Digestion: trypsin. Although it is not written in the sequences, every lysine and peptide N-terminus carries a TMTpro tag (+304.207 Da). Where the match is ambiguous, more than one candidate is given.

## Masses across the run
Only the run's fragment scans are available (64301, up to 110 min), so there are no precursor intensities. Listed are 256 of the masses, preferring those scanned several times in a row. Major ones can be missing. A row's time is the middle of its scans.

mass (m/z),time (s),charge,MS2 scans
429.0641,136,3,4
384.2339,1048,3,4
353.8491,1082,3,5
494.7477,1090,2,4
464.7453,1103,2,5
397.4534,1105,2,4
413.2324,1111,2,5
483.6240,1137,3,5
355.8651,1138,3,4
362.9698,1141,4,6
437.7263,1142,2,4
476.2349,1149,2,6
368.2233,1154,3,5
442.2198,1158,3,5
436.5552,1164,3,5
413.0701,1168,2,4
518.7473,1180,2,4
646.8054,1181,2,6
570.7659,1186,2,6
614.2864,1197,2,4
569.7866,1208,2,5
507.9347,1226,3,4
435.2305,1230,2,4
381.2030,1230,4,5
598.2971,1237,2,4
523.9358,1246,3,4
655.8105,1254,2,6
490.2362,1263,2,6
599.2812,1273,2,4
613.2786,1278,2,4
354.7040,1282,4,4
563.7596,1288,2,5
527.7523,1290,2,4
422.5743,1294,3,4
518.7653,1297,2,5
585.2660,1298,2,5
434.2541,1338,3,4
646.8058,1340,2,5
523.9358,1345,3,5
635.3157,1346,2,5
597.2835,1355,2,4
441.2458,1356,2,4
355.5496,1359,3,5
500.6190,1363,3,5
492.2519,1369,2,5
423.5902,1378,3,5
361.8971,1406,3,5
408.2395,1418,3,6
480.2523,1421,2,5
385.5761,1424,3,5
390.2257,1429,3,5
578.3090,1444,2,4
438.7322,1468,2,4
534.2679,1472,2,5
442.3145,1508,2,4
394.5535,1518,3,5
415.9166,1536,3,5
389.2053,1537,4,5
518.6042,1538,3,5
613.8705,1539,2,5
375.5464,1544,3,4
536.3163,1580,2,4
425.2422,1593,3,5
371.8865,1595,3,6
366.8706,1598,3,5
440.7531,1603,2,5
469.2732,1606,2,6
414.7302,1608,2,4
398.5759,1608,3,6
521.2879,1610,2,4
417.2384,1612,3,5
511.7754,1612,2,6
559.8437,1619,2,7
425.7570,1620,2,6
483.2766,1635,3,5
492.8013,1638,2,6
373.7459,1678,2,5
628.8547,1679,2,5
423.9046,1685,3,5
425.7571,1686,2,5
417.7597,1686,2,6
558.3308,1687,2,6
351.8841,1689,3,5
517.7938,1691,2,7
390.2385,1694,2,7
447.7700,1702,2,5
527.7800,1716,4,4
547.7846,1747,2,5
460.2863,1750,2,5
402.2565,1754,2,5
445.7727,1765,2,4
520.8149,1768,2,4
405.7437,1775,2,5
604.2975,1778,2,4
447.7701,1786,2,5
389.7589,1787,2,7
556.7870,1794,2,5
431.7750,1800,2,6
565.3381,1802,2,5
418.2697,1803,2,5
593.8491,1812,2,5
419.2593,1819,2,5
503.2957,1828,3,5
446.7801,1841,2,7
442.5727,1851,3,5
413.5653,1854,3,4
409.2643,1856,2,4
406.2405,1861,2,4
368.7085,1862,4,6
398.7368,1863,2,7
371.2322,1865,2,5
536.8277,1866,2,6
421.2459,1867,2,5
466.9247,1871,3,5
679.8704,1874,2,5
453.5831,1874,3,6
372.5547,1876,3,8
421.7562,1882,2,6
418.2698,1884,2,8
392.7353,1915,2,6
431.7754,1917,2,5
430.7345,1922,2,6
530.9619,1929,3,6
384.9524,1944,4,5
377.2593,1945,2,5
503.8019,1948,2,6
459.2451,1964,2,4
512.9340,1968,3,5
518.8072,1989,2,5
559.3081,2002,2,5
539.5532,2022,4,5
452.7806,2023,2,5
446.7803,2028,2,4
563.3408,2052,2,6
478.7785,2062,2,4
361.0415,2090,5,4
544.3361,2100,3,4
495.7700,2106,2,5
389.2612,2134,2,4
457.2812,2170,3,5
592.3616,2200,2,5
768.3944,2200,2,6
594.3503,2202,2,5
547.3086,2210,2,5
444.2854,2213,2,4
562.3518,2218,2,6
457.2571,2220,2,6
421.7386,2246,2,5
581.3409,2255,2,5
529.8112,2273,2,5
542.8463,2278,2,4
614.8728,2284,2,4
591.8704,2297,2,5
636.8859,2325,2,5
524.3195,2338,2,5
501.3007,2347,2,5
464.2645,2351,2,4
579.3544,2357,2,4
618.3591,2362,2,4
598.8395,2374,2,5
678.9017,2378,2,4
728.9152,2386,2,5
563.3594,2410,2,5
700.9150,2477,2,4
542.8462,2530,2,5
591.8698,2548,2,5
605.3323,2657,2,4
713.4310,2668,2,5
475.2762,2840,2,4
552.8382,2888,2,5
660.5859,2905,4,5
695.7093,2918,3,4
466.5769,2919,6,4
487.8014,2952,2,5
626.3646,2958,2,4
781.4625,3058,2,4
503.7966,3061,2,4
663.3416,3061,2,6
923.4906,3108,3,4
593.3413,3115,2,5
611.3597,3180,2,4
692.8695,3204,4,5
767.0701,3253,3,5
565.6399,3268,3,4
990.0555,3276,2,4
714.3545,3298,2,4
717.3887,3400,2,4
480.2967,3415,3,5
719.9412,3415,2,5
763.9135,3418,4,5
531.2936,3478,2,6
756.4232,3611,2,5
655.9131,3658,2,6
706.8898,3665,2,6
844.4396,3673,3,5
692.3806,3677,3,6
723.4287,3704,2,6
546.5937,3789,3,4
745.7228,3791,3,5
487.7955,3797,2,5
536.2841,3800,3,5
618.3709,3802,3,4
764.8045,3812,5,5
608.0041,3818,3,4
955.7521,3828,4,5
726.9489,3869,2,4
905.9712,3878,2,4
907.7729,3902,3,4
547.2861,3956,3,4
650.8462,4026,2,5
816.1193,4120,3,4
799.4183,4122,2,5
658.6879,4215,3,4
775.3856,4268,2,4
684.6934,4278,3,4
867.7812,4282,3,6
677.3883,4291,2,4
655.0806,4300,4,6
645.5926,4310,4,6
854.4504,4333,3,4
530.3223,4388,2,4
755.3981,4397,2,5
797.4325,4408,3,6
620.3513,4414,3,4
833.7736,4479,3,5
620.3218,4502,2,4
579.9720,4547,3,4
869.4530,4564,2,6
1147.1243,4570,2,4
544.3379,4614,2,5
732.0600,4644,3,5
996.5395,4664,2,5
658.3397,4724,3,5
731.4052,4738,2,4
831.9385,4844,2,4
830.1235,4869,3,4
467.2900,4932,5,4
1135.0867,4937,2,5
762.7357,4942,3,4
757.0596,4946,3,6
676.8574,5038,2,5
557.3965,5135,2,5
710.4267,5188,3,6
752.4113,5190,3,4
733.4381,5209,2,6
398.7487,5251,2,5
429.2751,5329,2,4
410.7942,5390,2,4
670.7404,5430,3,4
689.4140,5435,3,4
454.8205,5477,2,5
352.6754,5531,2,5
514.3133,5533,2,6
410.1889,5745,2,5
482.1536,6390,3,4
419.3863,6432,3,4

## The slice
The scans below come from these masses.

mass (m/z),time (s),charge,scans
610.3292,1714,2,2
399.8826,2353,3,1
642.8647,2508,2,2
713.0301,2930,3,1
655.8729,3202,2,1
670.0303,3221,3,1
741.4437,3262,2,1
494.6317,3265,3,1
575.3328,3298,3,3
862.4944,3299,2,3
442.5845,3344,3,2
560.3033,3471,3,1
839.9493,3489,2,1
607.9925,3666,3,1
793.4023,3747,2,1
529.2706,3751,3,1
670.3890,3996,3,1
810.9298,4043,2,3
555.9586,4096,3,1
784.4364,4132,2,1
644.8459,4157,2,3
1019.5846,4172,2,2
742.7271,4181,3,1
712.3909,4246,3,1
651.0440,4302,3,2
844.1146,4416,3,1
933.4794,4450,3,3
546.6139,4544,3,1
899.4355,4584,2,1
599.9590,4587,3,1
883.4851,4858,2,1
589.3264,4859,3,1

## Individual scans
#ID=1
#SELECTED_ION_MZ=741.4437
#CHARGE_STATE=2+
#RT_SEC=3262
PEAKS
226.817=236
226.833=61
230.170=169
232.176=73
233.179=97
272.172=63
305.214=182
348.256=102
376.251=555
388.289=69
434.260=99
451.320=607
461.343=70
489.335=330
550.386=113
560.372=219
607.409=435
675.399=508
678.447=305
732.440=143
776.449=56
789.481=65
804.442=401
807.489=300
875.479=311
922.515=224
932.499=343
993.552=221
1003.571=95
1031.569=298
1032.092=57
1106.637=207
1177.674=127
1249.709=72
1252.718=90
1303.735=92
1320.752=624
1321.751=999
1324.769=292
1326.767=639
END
Shortlist: {"ALADEAGVK": "high"}
Fragment assignments:
cleaved tag	305.214
a1	348.256
b1	376.251
y1	451.320
a2	461.343
b2	489.335
y2	550.386
b3	560.372
y3	607.409
b4	675.399
y4	678.447
precursor-18^2	732.440
a5	776.449
y5-18	789.481
b5	804.442
y5	807.489
b6	875.479
y6	922.515
b7	932.499
y7	993.552
a8	1003.571
b8	1031.569
y8	1106.637

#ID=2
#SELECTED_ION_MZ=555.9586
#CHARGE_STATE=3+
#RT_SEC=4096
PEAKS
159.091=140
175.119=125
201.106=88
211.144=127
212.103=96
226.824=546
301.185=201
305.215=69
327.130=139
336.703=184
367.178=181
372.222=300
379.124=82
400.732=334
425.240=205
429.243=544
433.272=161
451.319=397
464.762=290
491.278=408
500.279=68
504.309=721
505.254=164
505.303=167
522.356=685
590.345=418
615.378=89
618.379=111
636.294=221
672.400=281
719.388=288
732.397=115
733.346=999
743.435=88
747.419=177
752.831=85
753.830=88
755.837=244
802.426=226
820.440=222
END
Shortlist: {"DAVETLPMMAQR": "high"}
Fragment assignments:
y1	175.119
cleaved tag	305.215
y6^2	367.178
b2	491.278
y4	505.254
b3	590.345
y5	636.294
b4	719.388
y6	733.346
b5-18	802.426
b5	820.440

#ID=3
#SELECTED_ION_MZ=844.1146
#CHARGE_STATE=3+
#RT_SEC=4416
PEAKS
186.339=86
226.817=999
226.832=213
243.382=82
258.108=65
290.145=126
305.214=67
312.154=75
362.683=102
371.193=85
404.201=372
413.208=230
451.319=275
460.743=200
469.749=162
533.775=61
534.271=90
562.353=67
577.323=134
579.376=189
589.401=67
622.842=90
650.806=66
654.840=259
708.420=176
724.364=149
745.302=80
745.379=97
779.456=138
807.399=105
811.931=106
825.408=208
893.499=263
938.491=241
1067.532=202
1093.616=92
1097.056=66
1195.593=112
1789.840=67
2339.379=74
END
Shortlist: {"SANM[Oxidation]TLEQLESLNAEQK": "high"}
Fragment assignments:
cleaved tag	305.214
internal LEQ	371.193
y1	451.319
y2-17	562.353
b3	577.323
y2	579.376
y3	708.420
b4	724.364
y4	779.456
b5-18	807.399
b5	825.408
y5	893.499
b6	938.491
b7	1067.532
y7	1093.616
b8	1195.593

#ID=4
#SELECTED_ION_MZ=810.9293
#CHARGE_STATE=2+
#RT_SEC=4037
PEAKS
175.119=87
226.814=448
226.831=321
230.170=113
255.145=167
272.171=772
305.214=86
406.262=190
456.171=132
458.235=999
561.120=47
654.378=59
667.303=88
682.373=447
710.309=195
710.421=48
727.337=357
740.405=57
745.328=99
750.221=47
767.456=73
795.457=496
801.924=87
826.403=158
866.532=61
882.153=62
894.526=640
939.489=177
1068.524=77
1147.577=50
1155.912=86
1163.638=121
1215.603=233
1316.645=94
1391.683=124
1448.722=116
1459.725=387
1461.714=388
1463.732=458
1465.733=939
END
Shortlist: {"TFELVPGDGEPR": "high"}
Fragment assignments:
y1	175.119
y2-17	255.145
y2	272.171
cleaved tag	305.214
b1	406.262
internal PGDGE	456.171
y4	458.235
a3	654.378
b3	682.373
y7-17	710.309
y7	727.337
b4	795.457
precursor-18^2	801.924
y8	826.403
a5	866.532
b5	894.526
y9	939.489
y10	1068.524
y11	1215.603

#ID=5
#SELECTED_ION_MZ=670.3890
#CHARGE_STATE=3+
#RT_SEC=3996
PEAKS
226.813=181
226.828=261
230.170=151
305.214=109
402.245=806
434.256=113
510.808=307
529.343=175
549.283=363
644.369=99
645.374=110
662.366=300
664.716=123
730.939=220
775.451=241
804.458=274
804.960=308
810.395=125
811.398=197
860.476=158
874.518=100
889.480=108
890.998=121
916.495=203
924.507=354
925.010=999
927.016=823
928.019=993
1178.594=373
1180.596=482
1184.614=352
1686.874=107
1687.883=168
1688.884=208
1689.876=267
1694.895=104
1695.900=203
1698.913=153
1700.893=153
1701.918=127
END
Shortlist: {"EDLLVDKADLNR": "fairly high"}
Fragment assignments:
cleaved tag	305.214
y3	402.245
b1	434.256
y6^2	510.808
b2	549.283
b3	662.366
precursor-17^3	664.716
y10^2	730.939
b4	775.451
b9^2	804.458
b9^2 13C	804.960
b5	874.518

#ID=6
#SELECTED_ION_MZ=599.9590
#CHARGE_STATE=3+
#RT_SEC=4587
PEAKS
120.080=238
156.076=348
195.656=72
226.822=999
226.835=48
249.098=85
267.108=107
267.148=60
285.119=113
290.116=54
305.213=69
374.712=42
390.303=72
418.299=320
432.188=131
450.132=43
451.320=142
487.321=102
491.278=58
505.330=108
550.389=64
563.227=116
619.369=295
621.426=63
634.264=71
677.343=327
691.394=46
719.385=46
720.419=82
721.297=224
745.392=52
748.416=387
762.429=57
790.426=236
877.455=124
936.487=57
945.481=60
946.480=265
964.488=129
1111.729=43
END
Shortlist: {"ISNEESISAMFEH": "high"}
Fragment assignments:
F immonium	120.080
y1	156.076
y2-18	267.108
y2	285.119
internal SAM	290.116
cleaved tag	305.213
a1	390.303
b1	418.299
y3	432.188
b2-18	487.321
b2	505.330
y4	563.227
b3	619.369
y5	634.264
a4	720.419
y6	721.297
b4	748.416
b5	877.455
b6-18	946.480
b6	964.488

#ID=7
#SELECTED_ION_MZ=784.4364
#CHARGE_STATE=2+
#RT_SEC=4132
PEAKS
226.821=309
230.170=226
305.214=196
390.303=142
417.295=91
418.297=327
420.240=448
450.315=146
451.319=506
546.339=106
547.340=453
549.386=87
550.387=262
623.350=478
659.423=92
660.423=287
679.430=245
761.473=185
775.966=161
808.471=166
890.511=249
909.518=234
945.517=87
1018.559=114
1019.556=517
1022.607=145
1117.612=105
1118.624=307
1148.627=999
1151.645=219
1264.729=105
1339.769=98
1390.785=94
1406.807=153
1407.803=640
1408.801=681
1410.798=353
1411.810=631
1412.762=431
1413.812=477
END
Shortlist: {"DPTVLDATIYR": "fairly high"}
Fragment assignments:
cleaved tag	305.214
b1	420.240
y5	623.350
b6	945.517
b8	1117.612
y10	1148.627
Likely co-fragmented peptide: LELTEEVK [z=2] - y1 451.319, b2 547.340, y2 550.387, b3 660.423, y3 679.430, b4 761.473, y4 808.471, b5 890.511, y5 909.518, b6 1019.556, y6 1022.607, b7 1118.624, y7 1151.645

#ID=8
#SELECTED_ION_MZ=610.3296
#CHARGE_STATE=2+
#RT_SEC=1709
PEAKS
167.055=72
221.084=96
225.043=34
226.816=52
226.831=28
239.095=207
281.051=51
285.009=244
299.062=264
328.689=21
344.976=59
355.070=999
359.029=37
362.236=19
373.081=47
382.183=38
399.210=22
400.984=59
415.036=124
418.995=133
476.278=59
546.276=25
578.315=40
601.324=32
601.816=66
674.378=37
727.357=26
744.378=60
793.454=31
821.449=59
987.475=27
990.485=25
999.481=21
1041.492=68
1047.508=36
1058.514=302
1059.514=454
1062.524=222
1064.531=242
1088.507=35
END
Shortlist: {"GNPTFHSR": "fairly high"}
Fragment assignments:
b1	362.236
y3-17	382.183
y3	399.210
b2	476.278
y4	546.276
precursor-18^2	601.324
precursor-17^2	601.816
b4	674.378
y6-17	727.357
y6	744.378
a5	793.454
b5	821.449

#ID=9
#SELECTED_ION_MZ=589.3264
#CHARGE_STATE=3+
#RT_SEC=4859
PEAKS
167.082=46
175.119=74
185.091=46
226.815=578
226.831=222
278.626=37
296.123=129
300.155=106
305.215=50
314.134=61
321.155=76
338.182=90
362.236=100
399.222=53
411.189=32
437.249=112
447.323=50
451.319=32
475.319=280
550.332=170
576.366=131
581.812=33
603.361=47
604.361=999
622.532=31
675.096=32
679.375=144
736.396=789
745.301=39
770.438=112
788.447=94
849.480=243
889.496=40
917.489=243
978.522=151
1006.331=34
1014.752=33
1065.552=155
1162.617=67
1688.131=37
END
Shortlist: {"GLEPSELGELVYR": "high"}
Fragment assignments:
internal PS-18	167.082
y1	175.119
internal PS	185.091
internal EPS-18	296.123
internal ELG	300.155
cleaved tag	305.215
internal EPS	314.134
y2-17	321.155
y2	338.182
b1	362.236
internal GELV	399.222
y3	437.249
a2	447.323
b2	475.319
y4	550.332
a3	576.366
y10^2	581.812
b3	604.361
y5	679.375
y6	736.396
b5-18	770.438
b5	788.447
y7	849.480
a6	889.496
b6	917.489
y8	978.522
y9	1065.552
y10	1162.617

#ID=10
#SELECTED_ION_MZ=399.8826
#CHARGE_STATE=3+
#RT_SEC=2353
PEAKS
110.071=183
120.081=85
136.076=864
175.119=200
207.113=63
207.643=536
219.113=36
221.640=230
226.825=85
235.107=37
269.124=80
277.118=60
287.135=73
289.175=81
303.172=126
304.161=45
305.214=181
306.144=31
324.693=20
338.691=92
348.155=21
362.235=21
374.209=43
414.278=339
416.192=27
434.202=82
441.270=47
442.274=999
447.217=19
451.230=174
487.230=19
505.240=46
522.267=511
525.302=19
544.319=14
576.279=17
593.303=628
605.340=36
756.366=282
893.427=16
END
Shortlist: {"HYAAFER": "high"}
Fragment assignments:
H immonium	110.071
F immonium	120.081
Y immonium	136.076
y1	175.119
internal YA-28	207.113
internal AF	219.113
b1^2	221.640
internal YA	235.107
internal FE	277.118
y2-17	287.135
b2^2	303.172
y2	304.161
cleaved tag	305.214
internal YAA	306.144
b3^2	338.691
internal AFE	348.155
b4^2	374.209
a1	414.278
y3-17	434.202
b1	442.274
y3	451.230
y4-17	505.240
y4	522.267
y5-17	576.279
y5	593.303
b2	605.340
y6	756.366

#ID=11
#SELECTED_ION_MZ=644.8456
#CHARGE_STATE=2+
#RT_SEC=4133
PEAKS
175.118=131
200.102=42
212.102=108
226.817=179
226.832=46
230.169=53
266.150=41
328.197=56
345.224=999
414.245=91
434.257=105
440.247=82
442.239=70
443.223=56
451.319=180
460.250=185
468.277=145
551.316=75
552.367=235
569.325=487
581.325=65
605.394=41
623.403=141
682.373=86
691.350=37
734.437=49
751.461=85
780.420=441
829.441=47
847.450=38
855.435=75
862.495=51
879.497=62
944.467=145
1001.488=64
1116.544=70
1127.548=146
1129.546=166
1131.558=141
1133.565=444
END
Shortlist: {"EFTFN[Deamidated]GIR": "high"}
Fragment assignments:
y1	175.118
y3-17	328.197
y3	345.224
b1	434.257
y4-18	442.239
y4-17	443.223
y4	460.250
b2	581.325
b3	682.373
b4	829.441
y7	855.435
b5	944.467
b6	1001.488

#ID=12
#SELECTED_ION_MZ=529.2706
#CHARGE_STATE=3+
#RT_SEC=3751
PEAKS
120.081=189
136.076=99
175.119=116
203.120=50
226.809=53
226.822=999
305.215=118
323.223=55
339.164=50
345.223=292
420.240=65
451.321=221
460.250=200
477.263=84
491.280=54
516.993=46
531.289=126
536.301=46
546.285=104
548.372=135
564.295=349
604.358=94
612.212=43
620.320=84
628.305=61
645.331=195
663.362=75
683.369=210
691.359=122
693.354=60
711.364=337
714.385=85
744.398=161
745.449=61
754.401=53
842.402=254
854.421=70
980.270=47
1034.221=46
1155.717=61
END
Shortlist: {"DGSFMVNAN[Deamidated]GLR": "high"}
Fragment assignments:
F immonium	120.081
y1	175.119
cleaved tag	305.215
y3	345.223
b1	420.240
y4	460.250
b2	477.263
y5	531.289
a3	536.301
b3-18	546.285
b3	564.295
y6-17	628.305
y6	645.331
a4	683.369
b4-18	693.354
b4	711.364
y7	744.398
b5	842.402

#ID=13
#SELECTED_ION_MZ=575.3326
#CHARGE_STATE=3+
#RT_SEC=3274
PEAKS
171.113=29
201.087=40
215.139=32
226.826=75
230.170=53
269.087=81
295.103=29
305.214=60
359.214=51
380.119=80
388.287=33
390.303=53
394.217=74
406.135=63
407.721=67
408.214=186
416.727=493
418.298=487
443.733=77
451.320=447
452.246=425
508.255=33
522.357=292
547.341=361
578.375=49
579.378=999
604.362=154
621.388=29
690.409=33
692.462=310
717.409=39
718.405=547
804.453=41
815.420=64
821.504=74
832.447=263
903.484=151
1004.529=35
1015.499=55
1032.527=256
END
Shortlist: {"LEGNNAELGAK": "high"}
Fragment assignments:
internal LG	171.113
internal AE	201.087
cleaved tag	305.214
a1	390.303
b1	418.298
y1	451.320
y2	522.357
b2	547.341
y3	579.378
b3	604.362
a4	690.409
y4	692.462
b4	718.405
a5	804.453
b5-17	815.420
y5	821.504
b5	832.447
b6	903.484
a7	1004.529
b7-17	1015.499
b7	1032.527

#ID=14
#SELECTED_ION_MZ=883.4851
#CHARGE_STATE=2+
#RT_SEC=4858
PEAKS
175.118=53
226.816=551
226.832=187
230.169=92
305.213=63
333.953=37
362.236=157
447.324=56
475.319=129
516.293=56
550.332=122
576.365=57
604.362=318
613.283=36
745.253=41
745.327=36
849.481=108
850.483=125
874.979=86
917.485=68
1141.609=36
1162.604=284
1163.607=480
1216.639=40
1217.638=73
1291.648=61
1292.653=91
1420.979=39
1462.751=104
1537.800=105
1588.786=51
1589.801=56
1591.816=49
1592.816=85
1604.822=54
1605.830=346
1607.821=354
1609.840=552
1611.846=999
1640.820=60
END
Same neutral mass as scan 9, in a different charge state and at about the same time. Recurring here: scan 9's b1, b2, b3, b6, y1, y4, y7 and y10.
Shortlist: {"GLEPSELGELVYR": "high"}
Fragment assignments:
y1	175.118
cleaved tag	305.213
b1	362.236
a2	447.324
b2	475.319
y4	550.332
a3	576.365
b3	604.362
internal PSELGE	613.283
y7	849.481
precursor-17^2	874.979
b6	917.485
y10	1162.604
b9	1216.639
y11	1291.648
y11 13C	1292.653

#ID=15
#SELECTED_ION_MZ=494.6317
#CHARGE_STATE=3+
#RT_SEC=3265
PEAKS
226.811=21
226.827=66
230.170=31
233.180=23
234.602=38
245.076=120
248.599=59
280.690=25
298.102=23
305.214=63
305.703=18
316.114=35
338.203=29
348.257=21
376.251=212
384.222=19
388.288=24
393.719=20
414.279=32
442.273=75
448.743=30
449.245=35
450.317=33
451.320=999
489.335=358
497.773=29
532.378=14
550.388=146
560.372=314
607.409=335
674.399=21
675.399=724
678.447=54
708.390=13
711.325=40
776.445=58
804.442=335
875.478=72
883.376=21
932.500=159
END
Same neutral mass as scan 1, in a different charge state and at about the same time. Shared peaks include scan 1's b4, b5, b6, b7, y1, y2, y3 and y4.
Shortlist: {"ALADEAGVK": "high"}
Fragment assignments:
internal DE	245.076
internal ADE-18	298.102
cleaved tag	305.214
internal ADE	316.114
a1	348.257
b1	376.251
y1	451.320
b2	489.335
a3	532.378
y2	550.388
b3	560.372
y3	607.409
b4	675.399
y4	678.447
a5	776.445
b5	804.442
b6	875.478
b7	932.500

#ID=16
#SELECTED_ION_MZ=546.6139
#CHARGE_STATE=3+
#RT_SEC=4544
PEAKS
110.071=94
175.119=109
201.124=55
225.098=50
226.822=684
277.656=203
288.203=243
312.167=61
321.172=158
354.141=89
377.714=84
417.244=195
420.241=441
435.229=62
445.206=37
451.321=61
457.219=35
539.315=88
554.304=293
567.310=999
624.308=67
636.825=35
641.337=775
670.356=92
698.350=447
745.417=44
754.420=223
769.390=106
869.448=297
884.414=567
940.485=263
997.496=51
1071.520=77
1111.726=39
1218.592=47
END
Shortlist: {"DFMADISHELR": "high"}
Fragment assignments:
H immonium	110.071
y1	175.119
internal IS	201.124
internal SH	225.098
y4^2	277.656
y2	288.203
y5-18^2	312.167
y5^2	321.172
internal SHE	354.141
y6^2	377.714
y3	417.244
b1	420.241
y7^2	435.229
a2	539.315
y4	554.304
b2	567.310
y5-17	624.308
y5	641.337
a3	670.356
b3	698.350
y6	754.420
b4	769.390
y7	869.448
b5	884.414
y8	940.485
b6	997.496
y9	1071.520
y10	1218.592

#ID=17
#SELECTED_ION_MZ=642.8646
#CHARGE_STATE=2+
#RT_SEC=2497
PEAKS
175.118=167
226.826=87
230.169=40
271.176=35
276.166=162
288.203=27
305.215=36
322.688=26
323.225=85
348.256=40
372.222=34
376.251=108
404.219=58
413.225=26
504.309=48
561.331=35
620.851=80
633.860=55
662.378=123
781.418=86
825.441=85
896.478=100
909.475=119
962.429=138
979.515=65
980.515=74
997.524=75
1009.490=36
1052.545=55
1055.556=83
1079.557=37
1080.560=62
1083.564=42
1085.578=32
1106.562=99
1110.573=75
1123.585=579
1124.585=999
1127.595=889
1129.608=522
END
Shortlist: {"AQGTYATIR": "high"}
Fragment assignments:
y1	175.118
y2-17	271.176
y2	288.203
cleaved tag	305.215
a1	348.256
y3-17	372.222
b1	376.251
b2	504.309
b3	561.331
precursor-18^2	633.860
b4	662.378
y7	781.418
b5	825.441
b6	896.478
y8	909.475
b7-18	979.515
b7-18 13C	980.515
b7	997.524

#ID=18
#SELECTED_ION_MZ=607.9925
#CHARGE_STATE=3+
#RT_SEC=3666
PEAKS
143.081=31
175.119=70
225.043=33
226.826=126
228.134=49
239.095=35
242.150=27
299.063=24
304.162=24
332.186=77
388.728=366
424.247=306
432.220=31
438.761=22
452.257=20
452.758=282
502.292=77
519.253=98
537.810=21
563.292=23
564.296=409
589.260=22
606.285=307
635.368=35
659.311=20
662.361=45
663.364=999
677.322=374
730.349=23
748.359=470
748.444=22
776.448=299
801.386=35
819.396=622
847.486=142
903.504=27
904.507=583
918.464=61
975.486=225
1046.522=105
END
Shortlist: {"SGDVLAGVAAASSQER": "high"}
Fragment assignments:
internal AA	143.081
y1	175.119
internal AGV	228.134
internal LAG	242.150
y2	304.162
y3	432.220
y4	519.253
b3	564.296
y5-17	589.260
y5	606.285
a4	635.368
y6-18	659.311
b4	663.364
y6	677.322
y7-18	730.349
y7	748.359
b5	776.448
y8-18	801.386
y8	819.396
b6	847.486
b7	904.507
y9	918.464
y10	975.486
y11	1046.522

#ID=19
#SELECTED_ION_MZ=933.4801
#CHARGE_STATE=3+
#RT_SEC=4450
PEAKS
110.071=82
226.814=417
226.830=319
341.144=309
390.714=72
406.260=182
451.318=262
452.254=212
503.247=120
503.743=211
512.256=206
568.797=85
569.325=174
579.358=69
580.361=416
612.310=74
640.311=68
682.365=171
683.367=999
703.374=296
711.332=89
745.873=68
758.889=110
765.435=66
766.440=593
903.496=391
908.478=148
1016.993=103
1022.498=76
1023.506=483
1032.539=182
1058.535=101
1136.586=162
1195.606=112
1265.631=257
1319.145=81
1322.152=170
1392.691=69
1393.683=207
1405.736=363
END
Shortlist: {"TYNPQDIEQPLYEHWEK": "high"}
Fragment assignments:
H immonium	110.071
internal PQD	341.144
b1	406.260
y1	451.318
y4^2	452.254
internal PLYE	503.247
b2	569.325
y2	580.361
internal PLYEH	640.311
b3	683.367
y8^2	703.374
internal PQDIEQ	711.332
y9-17^2	758.889
y3	766.440
y4	903.496
b5	908.478
b14^2	1016.993
b6	1023.506
y5	1032.539
y14^2	1058.535
b7	1136.586
y6	1195.606
b8	1265.631
b9	1393.683
y8	1405.736

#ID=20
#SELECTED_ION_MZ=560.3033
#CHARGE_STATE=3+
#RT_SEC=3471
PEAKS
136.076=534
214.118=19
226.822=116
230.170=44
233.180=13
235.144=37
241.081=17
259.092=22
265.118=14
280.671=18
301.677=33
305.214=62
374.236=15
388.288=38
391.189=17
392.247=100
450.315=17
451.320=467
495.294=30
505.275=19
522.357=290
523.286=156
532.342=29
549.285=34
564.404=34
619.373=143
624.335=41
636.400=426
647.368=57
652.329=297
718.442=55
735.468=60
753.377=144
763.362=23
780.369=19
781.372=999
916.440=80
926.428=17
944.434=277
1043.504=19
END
Shortlist: {"SMEEYVNAK": "high"}
Fragment assignments:
Y immonium	136.076
internal VN	214.118
internal EE-18	241.081
internal EE	259.092
cleaved tag	305.214
b1	392.247
y1	451.320
a2	495.294
b2-18	505.275
y2	522.357
b2	523.286
y3-17	619.373
a3	624.335
y3	636.400
b3	652.329
y4-17	718.442
y4	735.468
a4	753.377
b4-18	763.362
b4	781.372
a5	916.440
b5-18	926.428
b5	944.434
b6	1043.504

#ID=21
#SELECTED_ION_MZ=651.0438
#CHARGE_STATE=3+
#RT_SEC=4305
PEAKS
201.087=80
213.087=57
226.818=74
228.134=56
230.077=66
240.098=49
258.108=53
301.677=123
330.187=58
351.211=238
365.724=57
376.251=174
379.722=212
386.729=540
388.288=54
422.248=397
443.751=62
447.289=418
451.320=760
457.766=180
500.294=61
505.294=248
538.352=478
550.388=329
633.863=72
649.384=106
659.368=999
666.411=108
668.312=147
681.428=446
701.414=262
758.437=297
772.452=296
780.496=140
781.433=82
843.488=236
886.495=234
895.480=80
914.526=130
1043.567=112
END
Shortlist: {"AEPVAAAEQVMVK": "high"}
Fragment assignments:
b1	376.251
y1	451.320
b2	505.294
y2	550.388
y3	681.428
b4	701.414
b5	772.452
y4	780.496
b6	843.488
b7	914.526
b8	1043.567
Likely co-fragmented peptide: AAPDVQLLM[Oxidation]NDSQNDQSK [z=4] - b2 447.289, y2 538.352, b4 659.368, y3 666.411, b5 758.437, y4 781.433, b6 886.495, y5 895.480

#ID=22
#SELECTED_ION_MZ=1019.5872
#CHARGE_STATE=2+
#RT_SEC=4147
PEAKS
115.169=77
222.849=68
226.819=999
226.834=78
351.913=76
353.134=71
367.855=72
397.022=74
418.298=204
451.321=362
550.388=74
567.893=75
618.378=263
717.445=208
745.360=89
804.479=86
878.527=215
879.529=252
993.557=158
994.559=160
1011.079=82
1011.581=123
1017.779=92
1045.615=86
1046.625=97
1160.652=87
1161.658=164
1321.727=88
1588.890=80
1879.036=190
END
Shortlist: {"LAEVSLQN[Deamidated]GAEAVK": "high"}
Fragment assignments:
b1	418.298
y1	451.321
y2	550.388
b3	618.378
b4	717.445
b5	804.479
y6	878.527
y7	993.557
y7 13C	994.559
precursor-17^2	1011.079
precursor-17^2 13C	1011.581
b7	1045.615
b7 13C	1046.625
b8	1160.652
y10	1321.727

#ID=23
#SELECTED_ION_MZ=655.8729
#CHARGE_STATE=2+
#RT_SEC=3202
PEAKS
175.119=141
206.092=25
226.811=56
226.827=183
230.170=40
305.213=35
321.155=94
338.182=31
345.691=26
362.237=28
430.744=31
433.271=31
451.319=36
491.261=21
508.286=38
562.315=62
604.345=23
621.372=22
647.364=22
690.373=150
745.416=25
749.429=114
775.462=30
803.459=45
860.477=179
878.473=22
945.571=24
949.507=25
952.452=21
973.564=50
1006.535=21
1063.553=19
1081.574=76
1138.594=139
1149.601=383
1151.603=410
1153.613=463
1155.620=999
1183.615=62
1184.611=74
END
Shortlist: {"GAEQLGIYR": "high"}
Fragment assignments:
y1	175.119
cleaved tag	305.213
y2-17	321.155
y2	338.182
b1	362.237
b2	433.271
y4-17	491.261
y4	508.286
b3	562.315
y5-17	604.345
y5	621.372
precursor-17^2	647.364
b4	690.373
y6	749.429
a5	775.462
b5	803.459
b6	860.477
y7	878.473
a7	945.571
y8	949.507
b7	973.564

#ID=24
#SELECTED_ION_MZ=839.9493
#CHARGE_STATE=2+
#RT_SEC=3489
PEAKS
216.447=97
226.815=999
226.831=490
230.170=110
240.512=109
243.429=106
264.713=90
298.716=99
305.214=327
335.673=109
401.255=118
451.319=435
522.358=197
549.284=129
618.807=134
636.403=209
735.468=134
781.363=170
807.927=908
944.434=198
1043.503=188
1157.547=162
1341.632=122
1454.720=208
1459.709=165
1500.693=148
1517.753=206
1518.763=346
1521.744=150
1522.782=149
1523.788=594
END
Same neutral mass as scan 20, at another charge and at about the same time. Recurring here: that scan's b5, b6, y1, y2, y3 and y4.
Shortlist: {"SMEEYVNAK": "high"}
Fragment assignments:
cleaved tag	305.214
y1	451.319
y2	522.358
y3	636.403
y4	735.468
b5	944.434
b6	1043.503
b7	1157.547

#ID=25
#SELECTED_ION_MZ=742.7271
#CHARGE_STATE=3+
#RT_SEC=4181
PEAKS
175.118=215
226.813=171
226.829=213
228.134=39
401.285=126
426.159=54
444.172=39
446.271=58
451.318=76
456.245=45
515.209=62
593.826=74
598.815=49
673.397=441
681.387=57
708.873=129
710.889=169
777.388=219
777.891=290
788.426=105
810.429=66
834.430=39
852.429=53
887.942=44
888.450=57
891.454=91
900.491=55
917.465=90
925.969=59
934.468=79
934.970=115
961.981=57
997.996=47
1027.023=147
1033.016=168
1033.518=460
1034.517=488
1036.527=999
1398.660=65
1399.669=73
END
Shortlist: {"FAGTETERLEDLNSLAR": "high"}
Fragment assignments:
y1	175.118
y4	446.271
y10^2	593.826
b8^2	598.815
y6	673.397
b4	681.387
y12^2	708.873
b11^2	777.388
b11^2 13C	777.891
y7	788.426
b5	810.429
y15^2	852.429
y16^2	887.942
y16^2 13C	888.450
y8	917.465
b14^2	934.468
b14^2 13C	934.970

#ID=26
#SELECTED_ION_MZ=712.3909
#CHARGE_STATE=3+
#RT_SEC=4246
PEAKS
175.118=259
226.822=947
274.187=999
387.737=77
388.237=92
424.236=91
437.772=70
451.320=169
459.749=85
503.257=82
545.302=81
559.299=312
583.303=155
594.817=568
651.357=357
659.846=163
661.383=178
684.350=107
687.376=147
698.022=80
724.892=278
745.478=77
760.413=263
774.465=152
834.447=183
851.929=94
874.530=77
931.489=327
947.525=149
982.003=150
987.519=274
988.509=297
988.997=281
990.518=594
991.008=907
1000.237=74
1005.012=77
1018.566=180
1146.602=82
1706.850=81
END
Shortlist: {"QREEAAQALFALNDVR": "high"}
Fragment assignments:
y1	175.118
y2	274.187
b4^2	424.236
b5^2	459.749
y4	503.257
b7^2	559.299
b8^2	594.817
b9^2	651.357
y6	687.376
b10^2	724.892
b11^2	760.413
y7	834.447
b14^2	931.489
y8	947.525
y9	1018.566

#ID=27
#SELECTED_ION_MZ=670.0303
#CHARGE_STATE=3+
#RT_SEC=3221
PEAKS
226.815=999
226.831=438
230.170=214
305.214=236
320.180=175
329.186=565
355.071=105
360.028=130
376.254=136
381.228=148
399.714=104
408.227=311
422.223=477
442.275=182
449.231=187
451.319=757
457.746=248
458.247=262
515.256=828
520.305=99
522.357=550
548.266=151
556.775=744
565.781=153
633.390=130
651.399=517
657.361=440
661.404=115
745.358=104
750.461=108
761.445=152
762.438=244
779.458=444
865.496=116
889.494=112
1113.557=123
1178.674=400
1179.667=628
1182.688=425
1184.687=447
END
Shortlist: {"HTNWADTVQEAK": "high"}
Fragment assignments:
cleaved tag	305.214
b3-18^2	320.180
b3^2	329.186
y4-18^2	381.228
b4^2	422.223
b1	442.275
b5-17^2	449.231
y1	451.319
b5^2	457.746
b5^2 13C	458.247
b6^2	515.256
y2	522.357
b7-18^2	556.775
b7^2	565.781
y3-18	633.390
y3	651.399
b3	657.361
y4-18	761.445
y4-17	762.438
y4	779.458

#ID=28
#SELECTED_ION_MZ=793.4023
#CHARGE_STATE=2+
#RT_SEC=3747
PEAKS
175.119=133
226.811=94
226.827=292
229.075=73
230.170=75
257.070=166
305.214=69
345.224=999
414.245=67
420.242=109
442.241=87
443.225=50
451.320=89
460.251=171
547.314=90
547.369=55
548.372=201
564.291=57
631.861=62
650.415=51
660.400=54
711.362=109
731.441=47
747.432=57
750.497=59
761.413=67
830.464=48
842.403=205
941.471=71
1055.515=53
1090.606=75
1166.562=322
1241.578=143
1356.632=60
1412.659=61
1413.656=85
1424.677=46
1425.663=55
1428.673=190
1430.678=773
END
The same neutral mass as scan 12, at another charge and at about the same time. The peaks in common include that scan's b1, b3, b4, b5, y1, y3 and y4.
Shortlist: {"DGSFMVNAN[Deamidated]GLR": "high"}
Fragment assignments:
y1	175.119
cleaved tag	305.214
y3	345.224
b1	420.242
y4-18	442.241
y4-17	443.225
y4	460.251
b3	564.291
b4	711.362
b5	842.403
b6	941.471
b7	1055.515
y11	1166.562
b9	1241.578

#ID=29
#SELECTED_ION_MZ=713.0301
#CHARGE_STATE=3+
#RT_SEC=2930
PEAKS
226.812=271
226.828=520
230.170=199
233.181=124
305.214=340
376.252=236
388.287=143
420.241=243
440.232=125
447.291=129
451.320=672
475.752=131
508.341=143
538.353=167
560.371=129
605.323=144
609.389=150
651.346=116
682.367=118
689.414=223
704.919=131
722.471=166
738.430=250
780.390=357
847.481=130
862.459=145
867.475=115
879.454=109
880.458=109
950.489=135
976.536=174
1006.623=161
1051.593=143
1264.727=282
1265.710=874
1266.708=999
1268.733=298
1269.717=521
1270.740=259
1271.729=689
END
Shortlist: {"SMQEVAM[Oxidation]SSQEASK": "high"}
Fragment assignments:
cleaved tag	305.214
y1	451.320
y2	538.353
y3	609.389
b3	651.346
y4	738.430
b4	780.390
b5	879.454
b5 13C	880.458
b6	950.489

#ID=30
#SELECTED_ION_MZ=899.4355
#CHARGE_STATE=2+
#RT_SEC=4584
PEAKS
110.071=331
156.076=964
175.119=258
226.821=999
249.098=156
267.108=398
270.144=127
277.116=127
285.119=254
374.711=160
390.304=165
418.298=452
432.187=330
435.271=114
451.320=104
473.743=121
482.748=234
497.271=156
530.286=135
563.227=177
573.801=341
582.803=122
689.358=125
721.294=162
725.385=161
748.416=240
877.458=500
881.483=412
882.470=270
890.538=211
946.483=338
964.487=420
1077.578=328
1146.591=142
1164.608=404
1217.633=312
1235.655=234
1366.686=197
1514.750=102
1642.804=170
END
The same neutral mass as scan 6, in a different charge state and at about the same time. The peaks in common include scan 6's b4, b5, b6, y1, y2, y3, y4 and y6.
Shortlist: {"ISNEESISAMFEH": "high"}
Fragment assignments:
H immonium	110.071
y1	156.076
y2-18	267.108
internal FE	277.116
y2	285.119
a1	390.304
b1	418.298
y3	432.187
y4	563.227
y6	721.294
b4	748.416
b5	877.458
b6-18	946.483
b6	964.487
b7	1077.578
b8-18	1146.591
b8	1164.608
b9-18	1217.633
b9	1235.655
b10	1366.686
b12	1642.804

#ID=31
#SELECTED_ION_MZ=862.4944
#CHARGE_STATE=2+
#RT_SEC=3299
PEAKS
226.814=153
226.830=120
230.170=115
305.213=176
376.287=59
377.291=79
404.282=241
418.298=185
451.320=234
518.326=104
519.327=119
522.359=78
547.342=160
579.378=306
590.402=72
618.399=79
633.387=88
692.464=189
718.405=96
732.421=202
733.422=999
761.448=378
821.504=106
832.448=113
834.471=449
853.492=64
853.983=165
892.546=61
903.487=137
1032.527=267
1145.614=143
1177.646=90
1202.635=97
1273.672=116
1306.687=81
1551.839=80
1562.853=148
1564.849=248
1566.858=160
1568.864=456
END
The same neutral mass as scan 13, in a different charge state and at about the same time. The peaks in common include scan 13's b5, b6, b7, y1, y2, y3, y4 and y5.
Shortlist: {"LEGNNAELGAK": "high"}
Fragment assignments:
cleaved tag	305.213
b1	418.298
y1	451.320
y2	522.359
b2	547.342
y3	579.378
y4	692.464
b4	718.405
y5	821.504
b5	832.448
precursor-18^2	853.492
precursor-17^2	853.983
y6	892.546
b6	903.487
b7	1032.527
b8	1145.614
y9	1177.646
b9	1202.635
b10	1273.672
y10	1306.687

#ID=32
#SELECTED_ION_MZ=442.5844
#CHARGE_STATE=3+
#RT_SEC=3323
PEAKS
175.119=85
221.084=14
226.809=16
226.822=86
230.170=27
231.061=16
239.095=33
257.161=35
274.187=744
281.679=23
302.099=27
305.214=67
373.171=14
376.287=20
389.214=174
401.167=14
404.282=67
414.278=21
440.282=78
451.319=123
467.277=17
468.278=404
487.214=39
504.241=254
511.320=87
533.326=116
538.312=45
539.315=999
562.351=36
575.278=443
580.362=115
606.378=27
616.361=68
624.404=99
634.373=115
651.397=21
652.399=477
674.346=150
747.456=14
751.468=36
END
Shortlist: {"YAIVAN[Deamidated]DVR": "high"}
Fragment assignments:
y1	175.119
internal N[Deamidated]D	231.061
y2-17	257.161
y2	274.187
internal AN[Deamidated]D	302.099
cleaved tag	305.214
y3	389.214
internal VAN[Deamidated]D	401.167
a1	440.282
b1	468.278
y4-17	487.214
y4	504.241
a2	511.320
b2	539.315
y5	575.278
a3	624.404
b3	652.399
y6	674.346
b4	751.468

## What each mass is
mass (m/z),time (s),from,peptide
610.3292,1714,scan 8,GNPTFHSR
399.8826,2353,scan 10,HYAAFER
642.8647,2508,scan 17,AQGTYATIR
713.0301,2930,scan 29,SMQEVAM[Oxidation]SSQEASK
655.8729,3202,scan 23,GAEQLGIYR
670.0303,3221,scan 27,HTNWADTVQEAK
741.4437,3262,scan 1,ALADEAGVK
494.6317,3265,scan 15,ALADEAGVK
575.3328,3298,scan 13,LEGNNAELGAK
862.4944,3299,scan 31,LEGNNAELGAK
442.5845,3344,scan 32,YAIVAN[Deamidated]DVR
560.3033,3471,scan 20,SMEEYVNAK
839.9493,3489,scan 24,SMEEYVNAK
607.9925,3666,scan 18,SGDVLAGVAAASSQER
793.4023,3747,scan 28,DGSFMVNAN[Deamidated]GLR
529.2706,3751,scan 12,DGSFMVNAN[Deamidated]GLR
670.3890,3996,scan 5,EDLLVDKADLNR
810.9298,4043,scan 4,TFELVPGDGEPR
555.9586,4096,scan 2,DAVETLPMMAQR
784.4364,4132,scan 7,DPTVLDATIYR
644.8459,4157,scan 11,EFTFN[Deamidated]GIR
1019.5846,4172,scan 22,LAEVSLQN[Deamidated]GAEAVK
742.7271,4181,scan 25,FAGTETERLEDLNSLAR
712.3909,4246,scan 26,QREEAAQALFALNDVR
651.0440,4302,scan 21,AEPVAAAEQVMVK
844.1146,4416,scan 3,SANM[Oxidation]TLEQLESLNAEQK
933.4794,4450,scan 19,TYNPQDIEQPLYEHWEK
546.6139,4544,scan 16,DFMADISHELR
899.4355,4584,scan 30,ISNEESISAMFEH
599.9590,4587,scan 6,ISNEESISAMFEH
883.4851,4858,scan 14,GLEPSELGELVYR
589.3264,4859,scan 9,GLEPSELGELVYR